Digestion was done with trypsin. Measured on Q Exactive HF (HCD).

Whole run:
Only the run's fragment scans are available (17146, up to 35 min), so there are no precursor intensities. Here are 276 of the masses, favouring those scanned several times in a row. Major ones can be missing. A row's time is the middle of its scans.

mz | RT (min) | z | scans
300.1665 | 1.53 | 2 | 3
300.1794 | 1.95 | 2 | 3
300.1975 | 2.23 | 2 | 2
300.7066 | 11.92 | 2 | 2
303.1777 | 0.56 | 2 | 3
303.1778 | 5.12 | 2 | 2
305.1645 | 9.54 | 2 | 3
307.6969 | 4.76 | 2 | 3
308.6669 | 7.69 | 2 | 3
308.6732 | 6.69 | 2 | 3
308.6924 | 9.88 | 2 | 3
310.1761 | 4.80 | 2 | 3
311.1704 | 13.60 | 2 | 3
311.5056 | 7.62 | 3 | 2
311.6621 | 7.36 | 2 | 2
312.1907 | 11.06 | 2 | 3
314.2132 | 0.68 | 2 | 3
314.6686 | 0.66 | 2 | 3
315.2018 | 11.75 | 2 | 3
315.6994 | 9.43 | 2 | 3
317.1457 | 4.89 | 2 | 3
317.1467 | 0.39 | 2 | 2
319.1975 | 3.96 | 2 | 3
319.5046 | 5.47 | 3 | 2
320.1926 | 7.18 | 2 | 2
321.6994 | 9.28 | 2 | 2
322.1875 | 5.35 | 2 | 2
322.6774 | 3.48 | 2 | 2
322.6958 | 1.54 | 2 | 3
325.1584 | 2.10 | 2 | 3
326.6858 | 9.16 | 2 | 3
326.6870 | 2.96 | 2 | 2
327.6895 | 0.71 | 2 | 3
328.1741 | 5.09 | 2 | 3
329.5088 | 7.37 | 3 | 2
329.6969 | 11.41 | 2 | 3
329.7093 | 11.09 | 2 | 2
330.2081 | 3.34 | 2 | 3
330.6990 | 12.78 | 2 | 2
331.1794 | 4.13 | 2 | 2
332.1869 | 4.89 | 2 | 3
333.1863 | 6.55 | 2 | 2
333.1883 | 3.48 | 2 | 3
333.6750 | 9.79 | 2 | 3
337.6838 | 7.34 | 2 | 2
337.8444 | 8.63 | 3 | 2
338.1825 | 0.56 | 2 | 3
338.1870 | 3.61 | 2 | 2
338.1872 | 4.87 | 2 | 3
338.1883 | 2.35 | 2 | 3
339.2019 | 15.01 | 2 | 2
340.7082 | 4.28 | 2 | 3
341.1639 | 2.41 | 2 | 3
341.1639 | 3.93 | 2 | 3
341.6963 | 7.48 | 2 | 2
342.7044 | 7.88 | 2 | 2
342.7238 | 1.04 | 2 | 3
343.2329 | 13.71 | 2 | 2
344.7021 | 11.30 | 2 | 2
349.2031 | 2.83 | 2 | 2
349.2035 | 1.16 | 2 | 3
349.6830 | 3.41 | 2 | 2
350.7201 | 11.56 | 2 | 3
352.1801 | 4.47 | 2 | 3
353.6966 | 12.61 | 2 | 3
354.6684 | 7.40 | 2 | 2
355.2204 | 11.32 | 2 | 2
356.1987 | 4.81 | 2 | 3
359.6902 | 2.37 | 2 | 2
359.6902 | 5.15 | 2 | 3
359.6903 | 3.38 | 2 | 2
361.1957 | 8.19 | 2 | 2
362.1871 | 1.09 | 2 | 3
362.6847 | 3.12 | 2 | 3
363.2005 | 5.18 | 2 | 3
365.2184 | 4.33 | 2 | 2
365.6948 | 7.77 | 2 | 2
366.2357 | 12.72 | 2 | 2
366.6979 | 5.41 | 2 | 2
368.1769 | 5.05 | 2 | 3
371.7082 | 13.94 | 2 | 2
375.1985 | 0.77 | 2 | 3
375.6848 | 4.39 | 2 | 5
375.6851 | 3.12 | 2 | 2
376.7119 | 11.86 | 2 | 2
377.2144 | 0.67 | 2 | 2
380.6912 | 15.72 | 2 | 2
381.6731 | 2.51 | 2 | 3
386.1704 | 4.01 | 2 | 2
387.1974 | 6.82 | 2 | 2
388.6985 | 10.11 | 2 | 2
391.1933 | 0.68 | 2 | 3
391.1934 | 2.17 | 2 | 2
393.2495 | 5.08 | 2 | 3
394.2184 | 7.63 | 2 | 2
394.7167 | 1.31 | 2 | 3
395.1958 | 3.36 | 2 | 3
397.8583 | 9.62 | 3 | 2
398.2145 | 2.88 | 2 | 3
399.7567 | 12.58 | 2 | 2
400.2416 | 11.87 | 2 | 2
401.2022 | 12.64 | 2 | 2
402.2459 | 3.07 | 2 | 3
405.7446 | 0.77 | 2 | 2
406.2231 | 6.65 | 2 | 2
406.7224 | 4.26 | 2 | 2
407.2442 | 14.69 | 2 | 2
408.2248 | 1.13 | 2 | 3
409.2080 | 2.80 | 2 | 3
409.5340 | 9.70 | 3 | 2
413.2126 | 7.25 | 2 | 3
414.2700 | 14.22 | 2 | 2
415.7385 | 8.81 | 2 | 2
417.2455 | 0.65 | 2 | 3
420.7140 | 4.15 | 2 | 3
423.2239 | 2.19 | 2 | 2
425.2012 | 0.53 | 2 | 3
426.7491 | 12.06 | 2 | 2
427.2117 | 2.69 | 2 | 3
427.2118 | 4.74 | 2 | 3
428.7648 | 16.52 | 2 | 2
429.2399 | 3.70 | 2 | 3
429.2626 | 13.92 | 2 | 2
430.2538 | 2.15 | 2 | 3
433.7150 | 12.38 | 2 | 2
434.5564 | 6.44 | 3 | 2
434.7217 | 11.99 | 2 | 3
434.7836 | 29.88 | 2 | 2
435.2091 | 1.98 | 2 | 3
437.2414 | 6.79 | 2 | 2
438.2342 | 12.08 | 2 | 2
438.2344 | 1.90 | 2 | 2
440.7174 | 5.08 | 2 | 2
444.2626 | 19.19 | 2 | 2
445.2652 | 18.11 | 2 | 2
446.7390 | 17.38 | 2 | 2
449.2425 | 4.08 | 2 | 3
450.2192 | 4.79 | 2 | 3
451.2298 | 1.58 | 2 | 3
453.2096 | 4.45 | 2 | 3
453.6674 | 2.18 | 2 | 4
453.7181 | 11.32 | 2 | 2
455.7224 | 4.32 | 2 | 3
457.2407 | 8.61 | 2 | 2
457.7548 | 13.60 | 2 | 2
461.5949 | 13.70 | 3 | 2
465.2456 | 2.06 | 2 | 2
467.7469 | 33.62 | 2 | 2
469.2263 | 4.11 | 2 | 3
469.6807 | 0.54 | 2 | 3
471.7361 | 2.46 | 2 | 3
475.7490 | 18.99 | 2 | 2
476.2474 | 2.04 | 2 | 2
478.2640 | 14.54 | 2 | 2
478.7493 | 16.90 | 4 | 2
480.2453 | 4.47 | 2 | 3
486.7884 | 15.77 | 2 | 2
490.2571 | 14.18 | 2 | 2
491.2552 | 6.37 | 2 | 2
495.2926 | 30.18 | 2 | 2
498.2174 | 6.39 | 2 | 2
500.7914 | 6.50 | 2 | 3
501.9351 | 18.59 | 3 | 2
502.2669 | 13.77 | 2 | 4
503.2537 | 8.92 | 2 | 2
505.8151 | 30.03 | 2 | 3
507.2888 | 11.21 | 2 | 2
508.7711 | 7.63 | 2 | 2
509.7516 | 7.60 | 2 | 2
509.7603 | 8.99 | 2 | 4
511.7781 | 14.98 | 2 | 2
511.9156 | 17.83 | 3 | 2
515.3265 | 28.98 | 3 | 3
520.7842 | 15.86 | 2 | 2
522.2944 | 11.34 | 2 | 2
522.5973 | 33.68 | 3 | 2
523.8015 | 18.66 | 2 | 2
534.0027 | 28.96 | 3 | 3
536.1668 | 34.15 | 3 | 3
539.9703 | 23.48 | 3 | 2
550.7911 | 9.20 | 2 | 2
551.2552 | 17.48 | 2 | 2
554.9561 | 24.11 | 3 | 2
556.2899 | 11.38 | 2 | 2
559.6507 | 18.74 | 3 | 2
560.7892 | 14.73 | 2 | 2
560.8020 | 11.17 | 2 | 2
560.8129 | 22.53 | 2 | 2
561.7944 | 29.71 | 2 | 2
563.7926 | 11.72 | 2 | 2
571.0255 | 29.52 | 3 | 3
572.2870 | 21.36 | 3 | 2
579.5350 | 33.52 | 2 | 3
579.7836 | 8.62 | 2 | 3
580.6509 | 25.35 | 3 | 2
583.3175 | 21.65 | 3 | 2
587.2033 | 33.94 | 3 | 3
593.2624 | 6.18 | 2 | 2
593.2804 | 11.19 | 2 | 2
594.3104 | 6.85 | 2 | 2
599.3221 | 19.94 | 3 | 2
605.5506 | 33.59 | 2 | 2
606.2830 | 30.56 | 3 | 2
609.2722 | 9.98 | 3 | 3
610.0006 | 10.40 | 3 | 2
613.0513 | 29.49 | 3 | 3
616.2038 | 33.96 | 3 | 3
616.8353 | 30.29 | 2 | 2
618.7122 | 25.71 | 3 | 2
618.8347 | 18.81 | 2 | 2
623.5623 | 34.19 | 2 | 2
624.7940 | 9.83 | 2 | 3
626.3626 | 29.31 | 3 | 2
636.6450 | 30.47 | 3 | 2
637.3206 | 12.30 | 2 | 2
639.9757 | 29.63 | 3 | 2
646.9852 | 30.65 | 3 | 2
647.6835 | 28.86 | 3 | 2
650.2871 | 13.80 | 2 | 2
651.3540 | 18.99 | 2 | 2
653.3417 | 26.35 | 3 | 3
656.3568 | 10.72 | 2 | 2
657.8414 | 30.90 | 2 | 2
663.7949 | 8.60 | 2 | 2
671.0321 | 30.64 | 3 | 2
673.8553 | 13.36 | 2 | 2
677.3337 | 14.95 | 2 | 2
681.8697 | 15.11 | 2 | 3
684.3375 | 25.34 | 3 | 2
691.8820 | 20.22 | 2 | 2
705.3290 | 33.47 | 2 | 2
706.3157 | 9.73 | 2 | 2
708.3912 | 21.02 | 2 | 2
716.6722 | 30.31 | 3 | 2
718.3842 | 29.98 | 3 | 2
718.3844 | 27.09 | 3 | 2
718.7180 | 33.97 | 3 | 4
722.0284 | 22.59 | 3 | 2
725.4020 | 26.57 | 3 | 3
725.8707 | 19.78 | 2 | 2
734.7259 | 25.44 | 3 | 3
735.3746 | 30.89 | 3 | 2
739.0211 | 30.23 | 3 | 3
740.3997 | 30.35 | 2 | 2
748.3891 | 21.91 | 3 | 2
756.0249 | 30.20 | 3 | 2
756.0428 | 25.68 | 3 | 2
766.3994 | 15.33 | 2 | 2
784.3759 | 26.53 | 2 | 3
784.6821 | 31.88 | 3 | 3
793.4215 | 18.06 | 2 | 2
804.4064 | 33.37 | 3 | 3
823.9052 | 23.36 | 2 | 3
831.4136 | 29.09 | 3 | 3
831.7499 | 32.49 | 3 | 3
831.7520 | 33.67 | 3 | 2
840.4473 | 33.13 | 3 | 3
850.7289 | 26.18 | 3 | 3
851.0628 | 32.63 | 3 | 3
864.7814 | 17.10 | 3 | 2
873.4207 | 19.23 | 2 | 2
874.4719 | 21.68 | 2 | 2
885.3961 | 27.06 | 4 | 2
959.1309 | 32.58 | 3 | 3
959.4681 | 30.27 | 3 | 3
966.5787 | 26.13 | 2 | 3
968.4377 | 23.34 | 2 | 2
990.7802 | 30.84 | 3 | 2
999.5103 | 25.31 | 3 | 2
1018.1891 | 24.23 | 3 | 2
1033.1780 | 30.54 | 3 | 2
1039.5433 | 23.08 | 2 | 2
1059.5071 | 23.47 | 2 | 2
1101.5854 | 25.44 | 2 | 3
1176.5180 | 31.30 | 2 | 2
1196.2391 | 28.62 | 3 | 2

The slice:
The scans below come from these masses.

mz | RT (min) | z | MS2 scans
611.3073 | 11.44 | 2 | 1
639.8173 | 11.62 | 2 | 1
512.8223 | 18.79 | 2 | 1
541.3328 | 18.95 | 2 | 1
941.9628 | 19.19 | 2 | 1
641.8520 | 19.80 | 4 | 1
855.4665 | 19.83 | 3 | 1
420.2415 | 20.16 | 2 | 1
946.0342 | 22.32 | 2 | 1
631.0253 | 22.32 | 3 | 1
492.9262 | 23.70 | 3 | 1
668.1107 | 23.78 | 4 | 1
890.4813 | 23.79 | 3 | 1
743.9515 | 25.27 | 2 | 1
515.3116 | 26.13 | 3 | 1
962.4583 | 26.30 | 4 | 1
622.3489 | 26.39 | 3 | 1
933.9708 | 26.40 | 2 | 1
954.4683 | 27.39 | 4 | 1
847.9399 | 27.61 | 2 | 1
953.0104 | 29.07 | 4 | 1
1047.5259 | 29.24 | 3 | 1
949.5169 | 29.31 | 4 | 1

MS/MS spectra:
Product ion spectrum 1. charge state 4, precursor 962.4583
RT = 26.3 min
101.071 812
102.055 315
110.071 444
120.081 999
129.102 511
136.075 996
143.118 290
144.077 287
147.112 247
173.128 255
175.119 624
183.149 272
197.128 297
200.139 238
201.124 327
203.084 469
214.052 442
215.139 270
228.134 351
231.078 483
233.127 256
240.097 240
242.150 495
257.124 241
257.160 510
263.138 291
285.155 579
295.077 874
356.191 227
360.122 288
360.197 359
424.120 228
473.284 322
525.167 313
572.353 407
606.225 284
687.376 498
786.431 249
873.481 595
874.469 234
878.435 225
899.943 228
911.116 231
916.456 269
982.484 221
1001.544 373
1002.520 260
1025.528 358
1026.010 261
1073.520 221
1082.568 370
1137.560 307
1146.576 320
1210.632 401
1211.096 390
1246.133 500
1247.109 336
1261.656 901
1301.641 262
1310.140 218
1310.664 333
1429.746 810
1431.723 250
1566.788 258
Assignments: 120.081 -> F immonium | 136.075 -> Y immonium | 1261.656 -> y12 | 295.077 -> b2 | 101.071 -> Q immonium | 1429.746 -> y14 | 175.119 -> y1 | 873.481 -> y9 | 1246.133 -> y23 2+ | 687.376 -> y7 | 242.150 -> internal-LQ | 231.078 -> b2-CH4SO | 110.071 -> H immonium | 572.353 -> y6 | 1210.632 -> y22 2+ | 1001.544 -> y10 | 360.197 -> y4 | 1025.528 -> y19 2+ | 201.124 -> internal-TV | 473.284 -> y5 | 1146.576 -> y11-H2O | 102.055 -> E immonium | 525.167 -> b4 | 1137.560 -> y21-NH3 2+ | 360.122 -> b3-CH4SO | 606.225 -> b5-H2O | 916.456 -> y17 2+ | 1301.641 -> y24-NH3 2+ | 173.128 -> internal-TV-CO | 257.124 -> internal-QQ | 424.120 -> b3 | 1310.140 -> y24 2+
Interpretation: M(+15.99)M(+15.99)ETVFSELQQAEQLFAHHQPAPYQSVDVLGAGR [0.99]

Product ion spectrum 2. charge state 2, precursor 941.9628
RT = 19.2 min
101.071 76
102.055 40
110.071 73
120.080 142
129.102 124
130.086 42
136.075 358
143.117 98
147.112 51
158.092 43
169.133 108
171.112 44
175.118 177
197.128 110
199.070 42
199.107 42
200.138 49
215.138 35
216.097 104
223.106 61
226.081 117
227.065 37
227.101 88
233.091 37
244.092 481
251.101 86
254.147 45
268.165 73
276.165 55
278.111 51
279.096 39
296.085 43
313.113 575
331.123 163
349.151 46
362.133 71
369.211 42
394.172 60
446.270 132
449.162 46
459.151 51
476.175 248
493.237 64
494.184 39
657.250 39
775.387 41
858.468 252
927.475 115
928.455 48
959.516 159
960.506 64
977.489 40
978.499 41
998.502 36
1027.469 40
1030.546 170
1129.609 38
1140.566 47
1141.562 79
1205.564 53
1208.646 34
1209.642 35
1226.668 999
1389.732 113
Assignments: 1226.668 -> y12 | 313.113 -> b3-H2O | 244.092 -> b2 | 136.075 -> Y immonium | 858.468 -> y8 | 476.175 -> b4-H2O | 175.118 -> y1 | 1030.546 -> y10 | 331.123 -> b3 | 959.516 -> y9 | 446.270 -> y4 | 226.081 -> b2-H2O | 1389.732 -> y13 | 197.128 -> internal-PV | 169.133 -> internal-PV-CO | 216.097 -> a2 | 143.117 -> internal-VA-CO | 251.101 -> internal-SY | 268.165 -> internal-PVA | 223.106 -> internal-SY-CO | 276.165 -> y2 | 171.112 -> internal-VA | 158.092 -> y1-NH3 | 369.211 -> internal-PVAT | 199.107 -> internal-TP | 102.055 -> E immonium | 657.250 -> b5 | 494.184 -> b4 | 1129.609 -> y11 | 227.065 -> b2-NH3 | 233.091 -> internal-SY-H2O | 1209.642 -> y12-NH3
Interpretation: NESYYPVATPLSDVATR [0.99]

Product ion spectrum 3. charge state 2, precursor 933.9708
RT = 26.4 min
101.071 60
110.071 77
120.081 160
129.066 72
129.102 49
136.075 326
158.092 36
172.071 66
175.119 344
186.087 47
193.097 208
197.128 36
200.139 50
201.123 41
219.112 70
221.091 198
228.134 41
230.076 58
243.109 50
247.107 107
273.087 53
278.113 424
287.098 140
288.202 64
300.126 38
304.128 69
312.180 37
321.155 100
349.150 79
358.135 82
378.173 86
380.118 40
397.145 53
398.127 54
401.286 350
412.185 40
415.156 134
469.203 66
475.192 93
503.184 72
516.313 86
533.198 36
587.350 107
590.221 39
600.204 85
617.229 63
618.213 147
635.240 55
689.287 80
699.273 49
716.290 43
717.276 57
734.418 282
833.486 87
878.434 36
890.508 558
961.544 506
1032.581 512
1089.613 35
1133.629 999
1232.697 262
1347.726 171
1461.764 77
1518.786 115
Assignments: 1133.629 -> y11 | 890.508 -> y8 | 1032.581 -> y10 | 961.544 -> y9 | 278.113 -> b3 | 401.286 -> y3 | 175.119 -> y1 | 136.075 -> Y immonium | 734.418 -> y6 | 1232.697 -> y12 | 193.097 -> a2 | 221.091 -> b2 | 1347.726 -> y13 | 120.081 -> F immonium | 618.213 -> b7-NH3 | 287.098 -> internal-GND | 1518.786 -> y15 | 587.350 -> y5 | 321.155 -> a4 | 833.486 -> y7 | 516.313 -> y4 | 358.135 -> internal-AGND | 349.150 -> b4 | 1461.764 -> y14 | 129.066 -> internal-GA | 503.184 -> b6-NH3 | 219.112 -> internal-FA | 172.071 -> internal-GN | 288.202 -> y2 | 617.229 -> b7-H2O | 101.071 -> internal-GA-CO | 230.076 -> internal-ND | 717.276 -> b8-NH3 | 635.240 -> b7 | 243.109 -> internal-AGN | 186.087 -> internal-GAG | 228.134 -> internal-AGV | 201.123 -> internal-VT | 158.092 -> y1-NH3
Interpretation: GYGAGNDVTAAGVFADLLR [0.99]

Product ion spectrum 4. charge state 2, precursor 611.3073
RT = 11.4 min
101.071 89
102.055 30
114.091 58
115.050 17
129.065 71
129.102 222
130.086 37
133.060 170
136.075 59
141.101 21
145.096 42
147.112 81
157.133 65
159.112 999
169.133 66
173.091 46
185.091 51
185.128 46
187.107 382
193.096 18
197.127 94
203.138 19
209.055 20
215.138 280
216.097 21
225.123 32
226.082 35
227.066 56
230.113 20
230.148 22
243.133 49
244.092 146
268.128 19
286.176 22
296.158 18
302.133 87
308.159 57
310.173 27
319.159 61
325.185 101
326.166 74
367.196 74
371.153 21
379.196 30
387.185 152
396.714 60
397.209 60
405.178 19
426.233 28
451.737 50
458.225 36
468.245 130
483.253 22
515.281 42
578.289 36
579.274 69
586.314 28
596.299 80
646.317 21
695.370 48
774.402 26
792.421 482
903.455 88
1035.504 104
Assignments: 159.112 -> a2 | 792.421 -> y7 | 187.107 -> b2 | 129.102 -> y1-H2O | 244.092 -> internal-DQ | 468.245 -> y4 | 1035.504 -> y9 | 325.185 -> internal-QPV | 197.127 -> internal-PV | 101.071 -> Q immonium | 903.455 -> y8-NH3 | 302.133 -> b3 | 147.112 -> y1 | 596.299 -> y5 | 367.196 -> y3 | 579.274 -> y5-NH3 | 169.133 -> internal-PV-CO | 396.714 -> y7 2+ | 136.075 -> Y immonium | 451.737 -> y8-H2O 2+ | 695.370 -> y6 | 130.086 -> y1-NH3 | 578.289 -> y5-H2O | 426.233 -> internal-PVQT | 310.173 -> y2 | 483.253 -> internal-PVQTG | 646.317 -> internal-PVQTGY | 216.097 -> internal-DQ-CO | 230.113 -> internal-QT
Interpretation: SVDQPVQTGYK [0.99]

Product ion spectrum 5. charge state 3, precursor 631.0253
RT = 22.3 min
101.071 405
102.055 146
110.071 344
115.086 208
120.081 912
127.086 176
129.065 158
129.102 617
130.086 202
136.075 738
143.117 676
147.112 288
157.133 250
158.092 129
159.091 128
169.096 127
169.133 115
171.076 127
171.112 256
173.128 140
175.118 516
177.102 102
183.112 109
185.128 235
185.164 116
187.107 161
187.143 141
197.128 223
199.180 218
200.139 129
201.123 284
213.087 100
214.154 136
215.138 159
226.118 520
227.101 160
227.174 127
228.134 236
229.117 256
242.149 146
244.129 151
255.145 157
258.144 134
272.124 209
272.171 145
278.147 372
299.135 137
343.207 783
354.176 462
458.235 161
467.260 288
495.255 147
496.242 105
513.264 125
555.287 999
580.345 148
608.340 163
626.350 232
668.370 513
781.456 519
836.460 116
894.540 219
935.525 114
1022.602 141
Assignments: 555.287 -> y5 | 343.207 -> y3 | 781.456 -> y7 | 175.118 -> y1 | 668.370 -> y6 | 354.176 -> internal-PQQ | 101.071 -> a2 | 278.147 -> y5 2+ | 467.260 -> internal-IPQQ | 626.350 -> b7-H2O | 894.540 -> y8 | 458.235 -> y4 | 129.065 -> b2 | 255.145 -> y2-NH3 | 580.345 -> internal-PQQLI | 272.171 -> y2 | 1022.602 -> y9 | 299.135 -> b4-H2O | 158.092 -> y1-NH3 | 513.264 -> b6-H2O
Interpretation: AGSTLTIPQQLILPDAPR [0.99]

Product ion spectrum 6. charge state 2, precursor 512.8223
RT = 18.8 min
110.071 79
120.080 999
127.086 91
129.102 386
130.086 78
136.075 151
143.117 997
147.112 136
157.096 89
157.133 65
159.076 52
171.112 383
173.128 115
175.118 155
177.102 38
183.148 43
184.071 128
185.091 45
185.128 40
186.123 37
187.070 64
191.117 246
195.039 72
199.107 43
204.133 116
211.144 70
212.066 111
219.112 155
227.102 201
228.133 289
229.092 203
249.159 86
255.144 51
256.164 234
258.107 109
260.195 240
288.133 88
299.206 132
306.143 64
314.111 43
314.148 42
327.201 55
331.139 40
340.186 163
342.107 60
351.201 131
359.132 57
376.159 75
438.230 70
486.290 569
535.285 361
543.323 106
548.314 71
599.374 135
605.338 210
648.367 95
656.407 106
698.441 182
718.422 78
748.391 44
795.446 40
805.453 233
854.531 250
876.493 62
Assignments: 143.117 -> a2 | 486.290 -> y4 | 129.102 -> y1-H2O | 171.112 -> b2 | 228.133 -> b3 | 854.531 -> y8 | 260.195 -> y2 | 256.164 -> internal-VGV | 698.441 -> y6 | 340.186 -> internal-LPE | 147.112 -> y1 | 599.374 -> y5 | 299.206 -> a4 | 130.086 -> y1-NH3 | 327.201 -> b4
Interpretation: AVGVVLPELK [0.99]

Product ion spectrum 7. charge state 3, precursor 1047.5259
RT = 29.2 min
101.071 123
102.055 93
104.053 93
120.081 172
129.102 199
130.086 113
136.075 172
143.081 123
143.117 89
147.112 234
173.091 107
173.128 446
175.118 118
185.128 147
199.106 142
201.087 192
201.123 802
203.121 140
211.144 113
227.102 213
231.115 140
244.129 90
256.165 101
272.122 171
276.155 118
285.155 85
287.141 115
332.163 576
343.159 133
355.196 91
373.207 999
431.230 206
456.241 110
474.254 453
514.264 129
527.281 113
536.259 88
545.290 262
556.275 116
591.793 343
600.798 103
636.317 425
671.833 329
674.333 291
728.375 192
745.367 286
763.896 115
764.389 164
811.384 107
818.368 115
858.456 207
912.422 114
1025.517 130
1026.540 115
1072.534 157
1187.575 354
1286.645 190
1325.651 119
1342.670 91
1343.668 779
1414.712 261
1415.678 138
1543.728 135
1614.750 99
Assignments: 373.207 -> y3 | 201.123 -> b2 | 1343.668 -> y13 | 332.163 -> b3 | 474.254 -> y4 | 173.128 -> a2 | 1187.575 -> y11 | 674.333 -> y6 | 745.367 -> y7 | 545.290 -> y5 | 1414.712 -> y14 | 147.112 -> y1 | 227.102 -> internal-PE | 858.456 -> y8 | 431.230 -> b4 | 129.102 -> y1-H2O | 201.087 -> internal-AE | 1286.645 -> y12 | 272.122 -> internal-AAE | 185.128 -> internal-AI | 199.106 -> internal-TP | 203.121 -> internal-VM-CO | 231.115 -> internal-VM | 343.159 -> internal-AAEA | 514.264 -> b5-H2O | 143.081 -> internal-AA | 276.155 -> y2 | 818.368 -> b8 | 130.086 -> y1-NH3 | 527.281 -> y5-H2O | 211.144 -> internal-PL | 456.241 -> y4-H2O | 173.091 -> internal-TA | 256.165 -> internal-AAI | 104.053 -> M immonium | 102.055 -> E immonium | 1342.670 -> b14 | 355.196 -> y3-H2O | 244.129 -> internal-TAA
Interpretation: TVMVTGDNPLTAAAIAAEAGVDDVLAEATPEK [0.99]

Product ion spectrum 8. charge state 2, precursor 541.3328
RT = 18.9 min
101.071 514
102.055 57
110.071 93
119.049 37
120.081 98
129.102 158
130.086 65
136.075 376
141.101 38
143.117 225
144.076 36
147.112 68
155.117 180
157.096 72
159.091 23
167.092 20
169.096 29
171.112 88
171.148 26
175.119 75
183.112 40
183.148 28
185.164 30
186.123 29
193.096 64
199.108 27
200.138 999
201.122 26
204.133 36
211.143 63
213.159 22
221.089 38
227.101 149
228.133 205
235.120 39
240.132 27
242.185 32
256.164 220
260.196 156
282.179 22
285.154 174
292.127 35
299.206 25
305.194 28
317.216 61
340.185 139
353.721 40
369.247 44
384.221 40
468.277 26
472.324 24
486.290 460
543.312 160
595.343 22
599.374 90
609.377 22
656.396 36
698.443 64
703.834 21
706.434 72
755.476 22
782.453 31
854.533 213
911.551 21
Against scan 6, the neutral mass is about 57.02 Da heavier. Shared peaks include scan 6's y1, y2, y4, y5, y6 and y8. Moved by the same mass: scan 6's b2 to 228.133, b3 to 285.154, b4 to 384.221.
Assignments: 200.138 -> a2 | 101.071 -> a1 | 486.290 -> y4 | 256.164 -> internal-VGV | 854.533 -> y8 | 228.133 -> b2 | 285.154 -> b3 | 129.102 -> y1-H2O | 260.196 -> y2 | 227.101 -> internal-PE | 340.185 -> internal-LPE | 599.374 -> y5 | 157.096 -> internal-VG | 147.112 -> y1 | 130.086 -> y1-NH3 | 698.443 -> y6 | 211.143 -> internal-LP | 102.055 -> E immonium | 369.247 -> internal-GVVL | 384.221 -> b4 | 242.185 -> y2-H2O | 185.164 -> internal-VL-CO | 183.148 -> internal-LP-CO | 199.108 -> internal-PE-CO | 468.277 -> y4-H2O | 213.159 -> internal-VL
Interpretation: (+57.02)-AVGVVLPELK [0.70]

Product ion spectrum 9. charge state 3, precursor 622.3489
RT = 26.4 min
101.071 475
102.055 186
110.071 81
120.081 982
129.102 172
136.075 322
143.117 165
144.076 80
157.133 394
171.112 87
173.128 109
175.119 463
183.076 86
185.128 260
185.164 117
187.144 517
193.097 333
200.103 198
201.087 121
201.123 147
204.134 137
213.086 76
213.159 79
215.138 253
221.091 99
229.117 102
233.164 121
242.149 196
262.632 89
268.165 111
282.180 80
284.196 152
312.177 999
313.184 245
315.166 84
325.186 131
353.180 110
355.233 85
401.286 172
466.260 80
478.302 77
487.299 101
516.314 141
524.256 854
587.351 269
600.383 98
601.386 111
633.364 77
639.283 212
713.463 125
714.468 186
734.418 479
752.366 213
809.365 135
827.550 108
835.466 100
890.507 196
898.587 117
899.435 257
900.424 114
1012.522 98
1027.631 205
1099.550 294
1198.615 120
Assignments: 312.177 -> y2 | 120.081 -> F immonium | 524.256 -> y4 | 101.071 -> Q immonium | 175.119 -> y1 | 157.133 -> a2 | 1099.550 -> y9 | 185.128 -> b2 | 899.435 -> y7 | 313.184 -> b3 | 752.366 -> y6 | 639.283 -> y5 | 200.103 -> internal-AQ | 242.149 -> internal-AGI | 143.117 -> internal-GI-CO | 284.196 -> internal-GIL | 201.123 -> internal-SL | 1198.615 -> y10 | 185.164 -> internal-LV-CO | 173.128 -> internal-SL-CO | 229.117 -> internal-ID | 1012.522 -> y8 | 262.632 -> y4 2+ | 171.112 -> internal-GI | 355.233 -> internal-AGIL | 110.071 -> H immonium | 213.159 -> internal-LV | 213.086 -> internal-DP
Interpretation: LAQAGILVSLFIDPDHR [0.99]

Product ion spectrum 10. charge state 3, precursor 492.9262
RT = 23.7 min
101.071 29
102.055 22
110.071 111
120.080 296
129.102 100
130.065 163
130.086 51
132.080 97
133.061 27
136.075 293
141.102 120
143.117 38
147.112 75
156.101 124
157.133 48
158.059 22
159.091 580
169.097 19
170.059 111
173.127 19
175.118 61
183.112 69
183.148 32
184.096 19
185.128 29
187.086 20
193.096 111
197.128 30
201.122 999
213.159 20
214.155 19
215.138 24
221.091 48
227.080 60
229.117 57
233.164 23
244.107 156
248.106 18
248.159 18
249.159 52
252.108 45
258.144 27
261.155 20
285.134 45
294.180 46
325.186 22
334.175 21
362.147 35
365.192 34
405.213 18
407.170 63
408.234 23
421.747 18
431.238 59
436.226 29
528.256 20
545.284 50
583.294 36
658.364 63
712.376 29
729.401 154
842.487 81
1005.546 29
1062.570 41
Assignments: 201.122 -> a2 | 159.091 -> W immonium | 120.080 -> F immonium | 136.075 -> Y immonium | 244.107 -> internal-WG | 729.401 -> y6 | 110.071 -> H immonium | 193.096 -> internal-GY-CO | 129.102 -> y1-H2O | 842.487 -> y7 | 147.112 -> y1 | 407.170 -> internal-WGY | 658.364 -> y5 | 431.238 -> y3 | 229.117 -> b2 | 130.086 -> y1-NH3 | 545.284 -> y4 | 157.133 -> internal-IA-CO | 221.091 -> internal-GY | 294.180 -> y2 | 252.108 -> internal-NH | 285.134 -> internal-HF | 1062.570 -> y9 | 583.294 -> b10-H2O 2+ | 365.192 -> internal-LNH | 1005.546 -> y8 | 436.226 -> internal-ALNH | 185.128 -> internal-IA | 712.376 -> y6-NH3 | 334.175 -> internal-GYI | 528.256 -> y4-NH3 | 405.213 -> internal-GYIA | 421.747 -> y7 2+
Interpretation: DIWGYIALNHFK [0.99]

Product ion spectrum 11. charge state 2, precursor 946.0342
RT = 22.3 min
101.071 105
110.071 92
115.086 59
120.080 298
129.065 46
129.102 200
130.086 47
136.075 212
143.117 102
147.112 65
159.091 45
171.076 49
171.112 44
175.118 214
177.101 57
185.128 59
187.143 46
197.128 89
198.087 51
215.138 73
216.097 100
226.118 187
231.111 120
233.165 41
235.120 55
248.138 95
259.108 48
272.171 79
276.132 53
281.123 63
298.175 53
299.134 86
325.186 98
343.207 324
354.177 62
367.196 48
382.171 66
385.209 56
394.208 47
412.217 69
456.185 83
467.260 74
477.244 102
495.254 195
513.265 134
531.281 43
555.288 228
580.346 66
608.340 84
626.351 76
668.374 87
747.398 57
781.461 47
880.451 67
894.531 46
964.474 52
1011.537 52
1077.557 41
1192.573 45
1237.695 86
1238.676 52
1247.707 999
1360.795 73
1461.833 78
The same neutral mass as scan 5, at another charge and at about the same time. The peaks in common include that scan's b2, y1, y2, y3, y5, y6, y7 and y8.
Assignments: 1247.707 -> y11 | 343.207 -> y3 | 555.288 -> y5 | 175.118 -> y1 | 226.118 -> internal-PQ | 513.265 -> b6-H2O | 101.071 -> a2 | 216.097 -> b3 | 197.128 -> internal-TL-H2O | 668.374 -> y6 | 299.134 -> b4-H2O | 272.171 -> y2 | 1461.833 -> y13 | 626.351 -> b7-H2O | 467.260 -> internal-IPQQ | 1360.795 -> y12 | 215.138 -> internal-TL | 412.217 -> b5-H2O | 580.346 -> internal-PQQLI | 354.177 -> internal-PQQ | 198.087 -> b3-H2O | 781.461 -> y7 | 129.065 -> b2 | 187.143 -> internal-TL-CO | 894.531 -> y8 | 531.281 -> b6
Interpretation: AGSTLTIPQQLILPDAPR [0.99]

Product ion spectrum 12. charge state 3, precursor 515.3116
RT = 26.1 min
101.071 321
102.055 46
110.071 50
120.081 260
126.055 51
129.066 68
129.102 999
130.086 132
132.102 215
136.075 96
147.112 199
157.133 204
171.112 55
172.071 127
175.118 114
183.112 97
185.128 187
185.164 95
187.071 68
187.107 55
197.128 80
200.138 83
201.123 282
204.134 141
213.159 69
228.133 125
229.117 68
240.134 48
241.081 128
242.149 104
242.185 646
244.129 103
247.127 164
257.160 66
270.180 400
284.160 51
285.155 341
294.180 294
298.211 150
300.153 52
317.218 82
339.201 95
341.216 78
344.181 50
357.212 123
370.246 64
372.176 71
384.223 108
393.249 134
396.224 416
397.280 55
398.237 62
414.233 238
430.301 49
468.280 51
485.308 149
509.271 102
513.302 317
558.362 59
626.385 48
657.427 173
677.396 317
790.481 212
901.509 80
Assignments: 129.102 -> a1 | 242.185 -> a2 | 396.224 -> b4-H2O | 270.180 -> b2 | 285.155 -> internal-LGN | 101.071 -> Q immonium | 677.396 -> y6 | 513.302 -> b5 | 294.180 -> y2 | 201.123 -> internal-IS | 120.081 -> F immonium | 414.233 -> b4 | 790.481 -> y7 | 147.112 -> y1 | 485.308 -> a5 | 393.249 -> y3 | 130.086 -> y1-NH3 | 172.071 -> internal-GN | 228.133 -> internal-NI | 357.212 -> b3 | 384.223 -> internal-GNIV | 242.149 -> internal-LQ | 244.129 -> internal-SGV | 183.112 -> internal-IS-H2O | 185.164 -> internal-VL-CO | 339.201 -> y6 2+ | 200.138 -> internal-NI-CO | 197.128 -> y3 2+ | 901.509 -> y8-NH3 | 341.216 -> internal-VLQ | 213.159 -> internal-VL | 398.237 -> internal-GVLQ | 171.112 -> internal-LG | 626.385 -> b6
Interpretation: (+57.02)-VISGVLQLGNIVFK [0.75]

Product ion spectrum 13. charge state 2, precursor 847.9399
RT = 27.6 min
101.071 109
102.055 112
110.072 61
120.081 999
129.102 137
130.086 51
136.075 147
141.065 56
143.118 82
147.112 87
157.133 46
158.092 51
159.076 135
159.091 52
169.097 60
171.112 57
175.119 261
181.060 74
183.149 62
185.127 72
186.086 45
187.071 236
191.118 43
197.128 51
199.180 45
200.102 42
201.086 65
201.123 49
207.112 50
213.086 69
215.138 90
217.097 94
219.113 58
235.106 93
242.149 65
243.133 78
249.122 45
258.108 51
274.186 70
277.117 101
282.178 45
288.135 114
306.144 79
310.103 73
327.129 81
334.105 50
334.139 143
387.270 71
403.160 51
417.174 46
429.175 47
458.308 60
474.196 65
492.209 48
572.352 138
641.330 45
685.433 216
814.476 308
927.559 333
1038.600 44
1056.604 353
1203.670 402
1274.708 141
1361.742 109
Assignments: 120.081 -> F immonium | 1203.670 -> y10 | 1056.604 -> y9 | 927.559 -> y8 | 814.476 -> y7 | 175.119 -> y1 | 187.071 -> b2 | 685.433 -> y6 | 334.139 -> b3 | 1274.708 -> y11 | 572.352 -> y5 | 159.076 -> a2 | 102.055 -> E immonium | 1361.742 -> y12 | 277.117 -> internal-EF | 217.097 -> internal-FS-H2O | 235.106 -> internal-FS | 215.138 -> internal-EL-CO | 306.144 -> a3 | 243.133 -> internal-EL | 185.127 -> internal-AL | 387.270 -> y3 | 274.186 -> y2 | 474.196 -> b5-H2O | 458.308 -> y4 | 219.113 -> internal-AF | 158.092 -> y1-NH3 | 403.160 -> b4-H2O | 207.112 -> internal-FS-CO | 492.209 -> b5 | 157.133 -> internal-AL-CO | 186.086 -> internal-NA | 249.122 -> internal-EF-CO | 1038.600 -> y9-H2O | 191.118 -> internal-AF-CO
Interpretation: GEFSAFELELNALVR [0.99]

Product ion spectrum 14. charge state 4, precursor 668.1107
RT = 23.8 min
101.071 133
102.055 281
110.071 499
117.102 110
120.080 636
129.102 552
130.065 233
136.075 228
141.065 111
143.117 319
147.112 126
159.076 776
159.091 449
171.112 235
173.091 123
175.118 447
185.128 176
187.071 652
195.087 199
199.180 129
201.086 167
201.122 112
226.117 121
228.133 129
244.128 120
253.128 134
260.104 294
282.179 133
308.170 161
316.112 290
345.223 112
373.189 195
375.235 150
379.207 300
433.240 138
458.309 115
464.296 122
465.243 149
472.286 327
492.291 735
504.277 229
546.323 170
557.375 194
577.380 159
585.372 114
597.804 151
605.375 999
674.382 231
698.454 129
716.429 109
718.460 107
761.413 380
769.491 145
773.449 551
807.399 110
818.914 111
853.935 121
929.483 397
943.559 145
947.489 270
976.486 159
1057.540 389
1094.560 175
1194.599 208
Assignments: 605.375 -> b6 | 492.291 -> b5 | 110.071 -> H immonium | 175.118 -> y1 | 929.483 -> y8 | 1057.540 -> y10 | 379.207 -> b4 | 1194.599 -> y11 | 195.087 -> b2 | 557.375 -> y5 | 308.170 -> b3 | 976.486 -> y19 2+ | 577.380 -> a6 | 597.804 -> y11 2+ | 465.243 -> y8 2+ | 464.296 -> a5 | 853.935 -> y16 2+ | 226.117 -> internal-GAP | 458.309 -> y4 | 345.223 -> y3 | 718.460 -> b7
Interpretation: HGLALLLGSTANDVLHGAPC(+57.02)DVLAVR [0.99]

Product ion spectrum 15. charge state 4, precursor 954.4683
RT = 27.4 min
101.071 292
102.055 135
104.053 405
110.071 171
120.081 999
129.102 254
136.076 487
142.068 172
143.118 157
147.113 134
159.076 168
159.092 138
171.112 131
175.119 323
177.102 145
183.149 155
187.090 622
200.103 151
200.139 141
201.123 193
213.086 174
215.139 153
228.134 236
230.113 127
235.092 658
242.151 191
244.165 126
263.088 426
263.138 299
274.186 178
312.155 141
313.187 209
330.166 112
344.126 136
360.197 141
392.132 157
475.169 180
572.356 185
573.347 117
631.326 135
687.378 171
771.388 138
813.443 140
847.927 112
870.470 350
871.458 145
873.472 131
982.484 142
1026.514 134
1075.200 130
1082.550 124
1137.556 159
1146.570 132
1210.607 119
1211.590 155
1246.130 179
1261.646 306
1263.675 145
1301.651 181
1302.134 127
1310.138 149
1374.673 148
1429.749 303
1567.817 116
Against scan 1, this peptide measures about 31.96 Da lighter. The peaks in common include scan 1's y6, y7, y9, y12, y14, y22 2+, y23 2+ and y24 2+.
Assignments: 120.081 -> F immonium | 235.092 -> a2 | 136.076 -> Y immonium | 263.088 -> b2 | 104.053 -> M immonium | 175.119 -> y1 | 1261.646 -> y12 | 1429.749 -> y14 | 101.071 -> Q immonium | 201.123 -> internal-TV | 242.151 -> internal-LQ | 572.356 -> y6 | 1301.651 -> y24-NH3 2+ | 475.169 -> b4-H2O | 1246.130 -> y23 2+ | 110.071 -> H immonium | 687.378 -> y7 | 1137.556 -> y21-NH3 2+ | 143.118 -> internal-LG-CO | 392.132 -> b3 | 200.103 -> internal-QA | 1310.138 -> y24 2+ | 312.155 -> internal-ETV-H2O | 360.197 -> y4 | 102.055 -> E immonium | 631.326 -> y12 2+ | 1146.570 -> y11-H2O | 873.472 -> y9 | 171.112 -> internal-LG | 1075.200 -> y29 3+ | 1210.607 -> y22 2+ | 847.927 -> y16 2+ | 330.166 -> internal-ETV
Interpretation: MMETVFSELQQAEQLFAHHQPAPYQSVDVLGAGR [0.90]

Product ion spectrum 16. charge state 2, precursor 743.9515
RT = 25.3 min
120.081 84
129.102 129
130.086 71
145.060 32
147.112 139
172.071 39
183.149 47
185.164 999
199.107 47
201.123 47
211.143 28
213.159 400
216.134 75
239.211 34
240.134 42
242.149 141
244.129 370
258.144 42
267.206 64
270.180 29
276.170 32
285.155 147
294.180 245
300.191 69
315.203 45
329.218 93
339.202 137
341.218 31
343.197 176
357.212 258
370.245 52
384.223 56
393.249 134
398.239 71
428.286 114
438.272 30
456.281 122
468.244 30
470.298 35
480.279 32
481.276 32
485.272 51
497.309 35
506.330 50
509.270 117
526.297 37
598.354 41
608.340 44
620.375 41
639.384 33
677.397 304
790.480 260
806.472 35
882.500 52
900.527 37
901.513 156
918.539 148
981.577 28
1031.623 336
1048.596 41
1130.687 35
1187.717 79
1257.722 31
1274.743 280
Assignments: 185.164 -> a2 | 213.159 -> b2 | 244.129 -> internal-SGV | 1031.623 -> y9 | 677.397 -> y6 | 1274.743 -> y12 | 790.480 -> y7 | 357.212 -> b4 | 294.180 -> y2 | 901.513 -> y8-NH3 | 918.539 -> y8 | 285.155 -> internal-LGN | 242.149 -> internal-LQ | 147.112 -> y1 | 339.202 -> b4-H2O | 393.249 -> y3 | 129.102 -> y1-H2O | 456.281 -> b5 | 428.286 -> a5 | 329.218 -> a4 | 120.081 -> F immonium | 1187.717 -> y11 | 398.239 -> internal-GVLQ | 130.086 -> y1-NH3 | 300.191 -> b3 | 384.223 -> internal-GNIV | 506.330 -> y4 | 201.123 -> internal-IS | 240.134 -> internal-ISG-H2O | 258.144 -> internal-ISG | 620.375 -> y5 | 172.071 -> internal-GN | 1130.687 -> y10 | 145.060 -> internal-SG | 276.170 -> y2-H2O | 341.218 -> internal-VLQ | 1257.722 -> y12-NH3 | 438.272 -> b5-H2O | 270.180 -> internal-GVL | 981.577 -> b10
Interpretation: VISGVLQLGNIVFK [0.99]

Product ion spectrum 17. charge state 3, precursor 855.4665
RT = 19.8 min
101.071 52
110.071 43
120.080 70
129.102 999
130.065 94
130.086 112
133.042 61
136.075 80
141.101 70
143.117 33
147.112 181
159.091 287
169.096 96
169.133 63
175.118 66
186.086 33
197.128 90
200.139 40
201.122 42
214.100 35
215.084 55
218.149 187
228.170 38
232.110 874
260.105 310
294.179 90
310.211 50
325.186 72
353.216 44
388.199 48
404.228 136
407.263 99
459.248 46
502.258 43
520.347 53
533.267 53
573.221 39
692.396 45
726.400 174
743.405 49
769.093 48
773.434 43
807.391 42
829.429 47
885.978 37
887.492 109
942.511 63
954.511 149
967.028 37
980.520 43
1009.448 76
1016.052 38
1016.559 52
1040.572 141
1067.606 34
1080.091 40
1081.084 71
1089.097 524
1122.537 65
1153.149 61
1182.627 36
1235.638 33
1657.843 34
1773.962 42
Assignments: 129.102 -> y1-H2O | 232.110 -> a2 | 1089.097 -> y20 2+ | 260.105 -> b2 | 159.091 -> W immonium | 218.149 -> y2 | 147.112 -> y1 | 726.400 -> y20 3+ | 1040.572 -> y19 2+ | 404.228 -> y3 | 130.086 -> y1-NH3 | 407.263 -> internal-PPVI | 197.128 -> internal-PV | 294.179 -> internal-PPV | 1081.084 -> b20 2+ | 942.511 -> y17 2+ | 169.133 -> internal-PV-CO | 1153.149 -> y21 2+ | 133.042 -> a1 | 520.347 -> internal-PPVII | 533.267 -> y4 | 1016.559 -> b19 2+ | 310.211 -> internal-PVI | 743.405 -> y13 2+ | 388.199 -> b3 | 769.093 -> y21 3+ | 829.429 -> y15 2+ | 201.122 -> y2-NH3 | 1080.091 -> y20-H2O 2+ | 200.139 -> y2-H2O | 228.170 -> internal-VK | 967.028 -> b18 2+ | 1657.843 -> y15
Interpretation: C(+57.02)VKPPVIIGDVSRPEAITVEWAK [0.99]

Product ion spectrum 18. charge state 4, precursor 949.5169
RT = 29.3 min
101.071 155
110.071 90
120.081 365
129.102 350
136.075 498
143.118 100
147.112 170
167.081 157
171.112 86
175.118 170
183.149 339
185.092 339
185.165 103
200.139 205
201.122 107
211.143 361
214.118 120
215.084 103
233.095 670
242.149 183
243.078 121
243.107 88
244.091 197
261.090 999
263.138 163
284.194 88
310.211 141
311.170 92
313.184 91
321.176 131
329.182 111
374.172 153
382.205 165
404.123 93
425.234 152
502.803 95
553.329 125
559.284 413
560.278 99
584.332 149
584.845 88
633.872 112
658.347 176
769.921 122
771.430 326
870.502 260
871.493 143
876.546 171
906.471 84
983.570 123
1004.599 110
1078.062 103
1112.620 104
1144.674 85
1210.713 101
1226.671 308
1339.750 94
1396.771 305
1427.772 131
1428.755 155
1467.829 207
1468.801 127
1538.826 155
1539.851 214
Assignments: 261.090 -> b2 | 233.095 -> a2 | 136.075 -> Y immonium | 559.284 -> y5 | 211.143 -> internal-LP | 129.102 -> y1-H2O | 183.149 -> internal-LP-CO | 771.430 -> y7 | 1226.671 -> y11 | 1396.771 -> y13 | 870.502 -> y8 | 1467.829 -> y14 | 244.091 -> internal-NE | 242.149 -> internal-IQ | 658.347 -> y6 | 147.112 -> y1 | 263.138 -> internal-YV | 101.071 -> Q immonium | 1538.826 -> y15 | 374.172 -> b3 | 425.234 -> internal-PLVD | 310.211 -> internal-PLV | 321.176 -> y3 | 553.329 -> internal-PLVDK | 983.570 -> y9 | 769.921 -> y15 2+ | 243.078 -> b2-H2O | 214.118 -> internal-VN | 201.122 -> internal-VT | 1112.620 -> y10 | 143.118 -> internal-GI-CO | 1339.750 -> y12 | 404.123 -> internal-NEC(+57.02) | 313.184 -> internal-VVN | 110.071 -> H immonium | 171.112 -> internal-GI | 906.471 -> y17 2+
Interpretation: EMLPLVDKPLIQYVVNEC(+57.02)IAAGINEIVLVTHSSK as its M+2 isotope [0.75]; or EMLPLVDKPLIQYVVN(+0.98)EC(+57.02)IAAGINEIVLVTHSSK as its M+1 isotope [0.10]
The extra dalton could be deamidation or an isotope peak.

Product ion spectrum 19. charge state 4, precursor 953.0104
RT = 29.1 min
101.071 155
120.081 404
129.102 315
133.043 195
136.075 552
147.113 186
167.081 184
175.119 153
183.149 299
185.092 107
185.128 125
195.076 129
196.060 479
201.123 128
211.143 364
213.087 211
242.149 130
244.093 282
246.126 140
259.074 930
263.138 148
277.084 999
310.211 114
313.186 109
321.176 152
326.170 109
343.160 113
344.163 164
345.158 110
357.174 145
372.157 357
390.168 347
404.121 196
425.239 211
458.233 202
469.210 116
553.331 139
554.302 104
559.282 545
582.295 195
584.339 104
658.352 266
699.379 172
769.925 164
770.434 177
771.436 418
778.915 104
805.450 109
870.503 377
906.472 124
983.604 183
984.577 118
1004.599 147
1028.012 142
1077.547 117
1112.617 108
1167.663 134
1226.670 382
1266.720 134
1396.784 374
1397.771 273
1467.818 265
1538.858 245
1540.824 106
Assignments: 277.084 -> b2 | 259.074 -> b2-H2O | 136.075 -> Y immonium | 559.282 -> y5 | 771.436 -> y7 | 1226.670 -> y11 | 870.503 -> y8 | 1396.784 -> y13 | 211.143 -> internal-LP | 372.157 -> b3-H2O | 390.168 -> b3 | 129.102 -> y1-H2O | 183.149 -> internal-LP-CO | 244.093 -> internal-NE | 658.352 -> y6 | 1467.818 -> y14 | 1538.858 -> y15 | 425.239 -> internal-PLVD | 213.087 -> b2-CH4SO | 458.233 -> y4 | 404.121 -> internal-NEC(+57.02) | 582.295 -> b5-H2O | 133.043 -> C(cam) immonium | 147.113 -> y1 | 983.604 -> y9 | 699.379 -> b6 | 769.925 -> y15 2+ | 101.071 -> Q immonium | 321.176 -> y3 | 263.138 -> internal-YV | 357.174 -> internal-INE | 1028.012 -> y19 2+ | 553.331 -> internal-PLVDK | 242.149 -> internal-IQ | 201.123 -> internal-VT | 185.128 -> internal-IA | 906.472 -> y17 2+ | 1077.547 -> y20 2+ | 469.210 -> b4-H2O | 310.211 -> internal-PLV | 343.160 -> internal-VNE | 345.158 -> internal-C(+57.02)IA | 313.186 -> internal-VVN | 326.170 -> b3-CH4SO | 1112.617 -> y10 | 778.915 -> b13 2+
Interpretation: EM(+15.99)LPLVDKPLIQYVVNEC(+57.02)IAAGINEIVLVTHSSK [0.99]

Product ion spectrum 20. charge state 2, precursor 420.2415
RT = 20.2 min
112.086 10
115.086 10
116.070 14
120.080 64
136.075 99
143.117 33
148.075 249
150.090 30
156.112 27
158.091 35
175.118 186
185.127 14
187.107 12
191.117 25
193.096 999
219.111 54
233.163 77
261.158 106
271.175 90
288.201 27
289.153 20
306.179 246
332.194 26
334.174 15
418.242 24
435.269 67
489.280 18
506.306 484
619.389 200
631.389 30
Assignments: 506.306 -> y4 | 306.179 -> a3 | 175.118 -> y1 | 261.158 -> internal-FL | 136.075 -> Y immonium | 271.175 -> y2-NH3 | 233.163 -> internal-FL-CO | 435.269 -> y3 | 120.080 -> F immonium | 219.111 -> internal-AF | 158.091 -> y1-NH3 | 143.117 -> a2 | 288.201 -> y2 | 332.194 -> internal-AFL | 191.117 -> internal-AF-CO | 418.242 -> y3-NH3 | 489.280 -> y4-NH3 | 334.174 -> b3 | 112.086 -> R-NH3 immonium
Interpretation: VAYAFLR [0.70]

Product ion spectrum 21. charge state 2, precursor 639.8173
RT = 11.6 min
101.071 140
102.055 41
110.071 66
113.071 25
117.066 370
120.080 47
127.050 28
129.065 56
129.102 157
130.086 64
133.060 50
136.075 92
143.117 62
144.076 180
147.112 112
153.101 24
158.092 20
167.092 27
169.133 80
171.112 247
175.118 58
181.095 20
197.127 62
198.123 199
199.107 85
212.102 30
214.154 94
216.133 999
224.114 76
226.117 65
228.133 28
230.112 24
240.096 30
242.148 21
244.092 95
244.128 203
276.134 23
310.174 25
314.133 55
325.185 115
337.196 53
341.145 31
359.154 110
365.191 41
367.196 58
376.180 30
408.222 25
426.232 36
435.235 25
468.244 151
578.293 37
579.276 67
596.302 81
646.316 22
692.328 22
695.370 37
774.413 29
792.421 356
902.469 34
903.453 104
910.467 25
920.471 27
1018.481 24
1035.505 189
Against scan 4, this peptide measures about 57.02 Da heavier. Shared peaks include scan 4's y1, y2, y3, y4, y5, y6, y7 and y9. Shifted by that mass: scan 4's b2 to 244.128, b3 to 359.154.
Assignments: 216.133 -> a2 | 117.066 -> a1 | 792.421 -> y7 | 244.128 -> b2 | 1035.505 -> y9 | 129.102 -> y1-H2O | 468.244 -> y4 | 101.071 -> Q immonium | 325.185 -> internal-QPV | 147.112 -> y1 | 359.154 -> b3 | 903.453 -> y8-NH3 | 244.092 -> internal-DQ | 136.075 -> Y immonium | 596.302 -> y5 | 169.133 -> internal-PV-CO | 579.276 -> y5-NH3 | 226.117 -> b2-H2O | 130.086 -> y1-NH3 | 197.127 -> internal-PV | 367.196 -> y3 | 578.293 -> y5-H2O | 695.370 -> y6 | 426.232 -> internal-PVQT | 902.469 -> y8-H2O | 341.145 -> b3-H2O | 212.102 -> internal-QT-H2O | 774.413 -> y7-H2O | 228.133 -> internal-VQ | 920.471 -> y8 | 310.174 -> y2 | 230.112 -> internal-QT | 1018.481 -> y9-NH3 | 646.316 -> internal-PVQTGY
Interpretation: (+57.02)-SVDQPVQTGYK [0.65]

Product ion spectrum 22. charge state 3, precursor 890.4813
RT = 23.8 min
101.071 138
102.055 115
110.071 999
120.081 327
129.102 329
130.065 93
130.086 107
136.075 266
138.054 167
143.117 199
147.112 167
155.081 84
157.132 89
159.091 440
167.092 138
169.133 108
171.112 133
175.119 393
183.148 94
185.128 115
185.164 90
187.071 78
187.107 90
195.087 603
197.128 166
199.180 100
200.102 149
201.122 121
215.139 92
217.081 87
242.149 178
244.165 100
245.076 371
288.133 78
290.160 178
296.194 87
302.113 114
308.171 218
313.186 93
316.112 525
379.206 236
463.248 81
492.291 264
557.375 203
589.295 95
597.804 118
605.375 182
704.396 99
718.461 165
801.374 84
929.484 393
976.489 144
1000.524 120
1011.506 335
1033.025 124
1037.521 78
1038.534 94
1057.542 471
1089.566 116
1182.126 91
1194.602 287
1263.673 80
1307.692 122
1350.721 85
The same neutral mass as scan 14, at another charge and at about the same time. The peaks in common include scan 14's b7, y1, y5, y8, y10, y11, y11 2+ and y19 2+.
Assignments: 110.071 -> H immonium | 195.087 -> b2 | 1057.542 -> y10 | 929.484 -> y8 | 175.119 -> y1 | 1194.602 -> y11 | 492.291 -> b5 | 379.206 -> b4 | 308.171 -> b3 | 557.375 -> y5 | 143.117 -> internal-GL-CO | 605.375 -> b6 | 290.160 -> b3-H2O | 242.149 -> internal-GLA | 718.461 -> b7 | 976.489 -> y19 2+ | 167.092 -> a2 | 171.112 -> internal-GL | 1033.025 -> y20 2+ | 1307.692 -> y12 | 1000.524 -> y9 | 597.804 -> y11 2+ | 1089.566 -> y21 2+ | 185.128 -> internal-LA | 589.295 -> y11-NH3 2+ | 157.132 -> internal-LA-CO | 1263.673 -> b13
Interpretation: HGLALLLGSTANDVLHGAPC(+57.02)DVLAVR [0.90]

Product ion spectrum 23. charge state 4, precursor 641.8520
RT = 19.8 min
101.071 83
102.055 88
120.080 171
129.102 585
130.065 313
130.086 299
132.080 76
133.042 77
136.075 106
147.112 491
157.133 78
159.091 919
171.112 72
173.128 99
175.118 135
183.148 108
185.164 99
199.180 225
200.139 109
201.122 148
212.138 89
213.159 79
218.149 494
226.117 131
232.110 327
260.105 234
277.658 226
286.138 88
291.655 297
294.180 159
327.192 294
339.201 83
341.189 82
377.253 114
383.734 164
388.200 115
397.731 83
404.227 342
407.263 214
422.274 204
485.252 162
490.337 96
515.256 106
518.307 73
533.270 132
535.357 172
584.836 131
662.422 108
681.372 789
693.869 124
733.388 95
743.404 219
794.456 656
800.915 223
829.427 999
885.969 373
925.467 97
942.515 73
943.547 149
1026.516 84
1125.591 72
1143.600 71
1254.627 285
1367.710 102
The same neutral mass as scan 17, in a different charge state and at about the same time. Recurring here: scan 17's b3, y1, y2, y3, y4, y13 2+, y15 2+ and y17 2+.
Assignments: 829.427 -> y15 2+ | 159.091 -> W immonium | 681.372 -> b6 | 794.456 -> b7 | 129.102 -> y1-H2O | 218.149 -> y2 | 147.112 -> y1 | 885.969 -> y16 2+ | 404.227 -> y3 | 232.110 -> a2 | 130.086 -> y1-NH3 | 291.655 -> b5 2+ | 260.105 -> b2 | 800.915 -> y14 2+ | 743.404 -> y13 2+ | 407.263 -> internal-PPVI | 422.274 -> internal-VKPP | 485.252 -> b4 | 294.180 -> internal-PPV | 201.122 -> y2-NH3 | 533.270 -> y4 | 693.869 -> y12 2+ | 388.200 -> b3 | 200.139 -> y2-H2O | 515.256 -> y4-H2O | 185.164 -> internal-VI-CO | 733.388 -> y6 | 286.138 -> internal-IGD | 102.055 -> E immonium | 397.731 -> b7 2+ | 341.189 -> b6 2+ | 213.159 -> internal-VI | 133.042 -> a1 | 942.515 -> y17 2+ | 171.112 -> internal-IG | 1125.591 -> y10-H2O | 1143.600 -> y10
Interpretation: C(+57.02)VKPPVIIGDVSRPEAITVEWAK [0.99]

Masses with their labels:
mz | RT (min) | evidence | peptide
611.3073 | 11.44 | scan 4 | SVDQPVQTGYK
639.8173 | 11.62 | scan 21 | (+57.02)-SVDQPVQTGYK (uncertain)
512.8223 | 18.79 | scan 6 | AVGVVLPELK
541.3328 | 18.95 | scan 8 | (+57.02)-AVGVVLPELK (uncertain)
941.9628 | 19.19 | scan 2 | NESYYPVATPLSDVATR
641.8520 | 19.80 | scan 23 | C(+57.02)VKPPVIIGDVSRPEAITVEWAK
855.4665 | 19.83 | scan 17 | C(+57.02)VKPPVIIGDVSRPEAITVEWAK
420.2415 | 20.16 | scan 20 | VAYAFLR (uncertain)
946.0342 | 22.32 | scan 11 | AGSTLTIPQQLILPDAPR
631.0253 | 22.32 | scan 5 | AGSTLTIPQQLILPDAPR
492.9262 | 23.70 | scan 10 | DIWGYIALNHFK
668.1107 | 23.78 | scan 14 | HGLALLLGSTANDVLHGAPC(+57.02)DVLAVR
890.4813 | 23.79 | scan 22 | HGLALLLGSTANDVLHGAPC(+57.02)DVLAVR
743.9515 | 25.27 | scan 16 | VISGVLQLGNIVFK
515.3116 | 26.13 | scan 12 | (+57.02)-VISGVLQLGNIVFK (uncertain)
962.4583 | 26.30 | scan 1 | M(+15.99)M(+15.99)ETVFSELQQAEQLFAHHQPAPYQSVDVLGAGR
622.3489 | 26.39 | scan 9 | LAQAGILVSLFIDPDHR
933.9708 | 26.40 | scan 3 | GYGAGNDVTAAGVFADLLR
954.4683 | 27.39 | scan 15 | MMETVFSELQQAEQLFAHHQPAPYQSVDVLGAGR
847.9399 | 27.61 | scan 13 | GEFSAFELELNALVR
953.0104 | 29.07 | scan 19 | EM(+15.99)LPLVDKPLIQYVVNEC(+57.02)IAAGINEIVLVTHSSK
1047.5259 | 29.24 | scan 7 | TVMVTGDNPLTAAAIAAEAGVDDVLAEATPEK
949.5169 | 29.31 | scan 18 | EMLPLVDKPLIQYVVNEC(+57.02)IAAGINEIVLVTHSSK as its M+2 isotope (uncertain)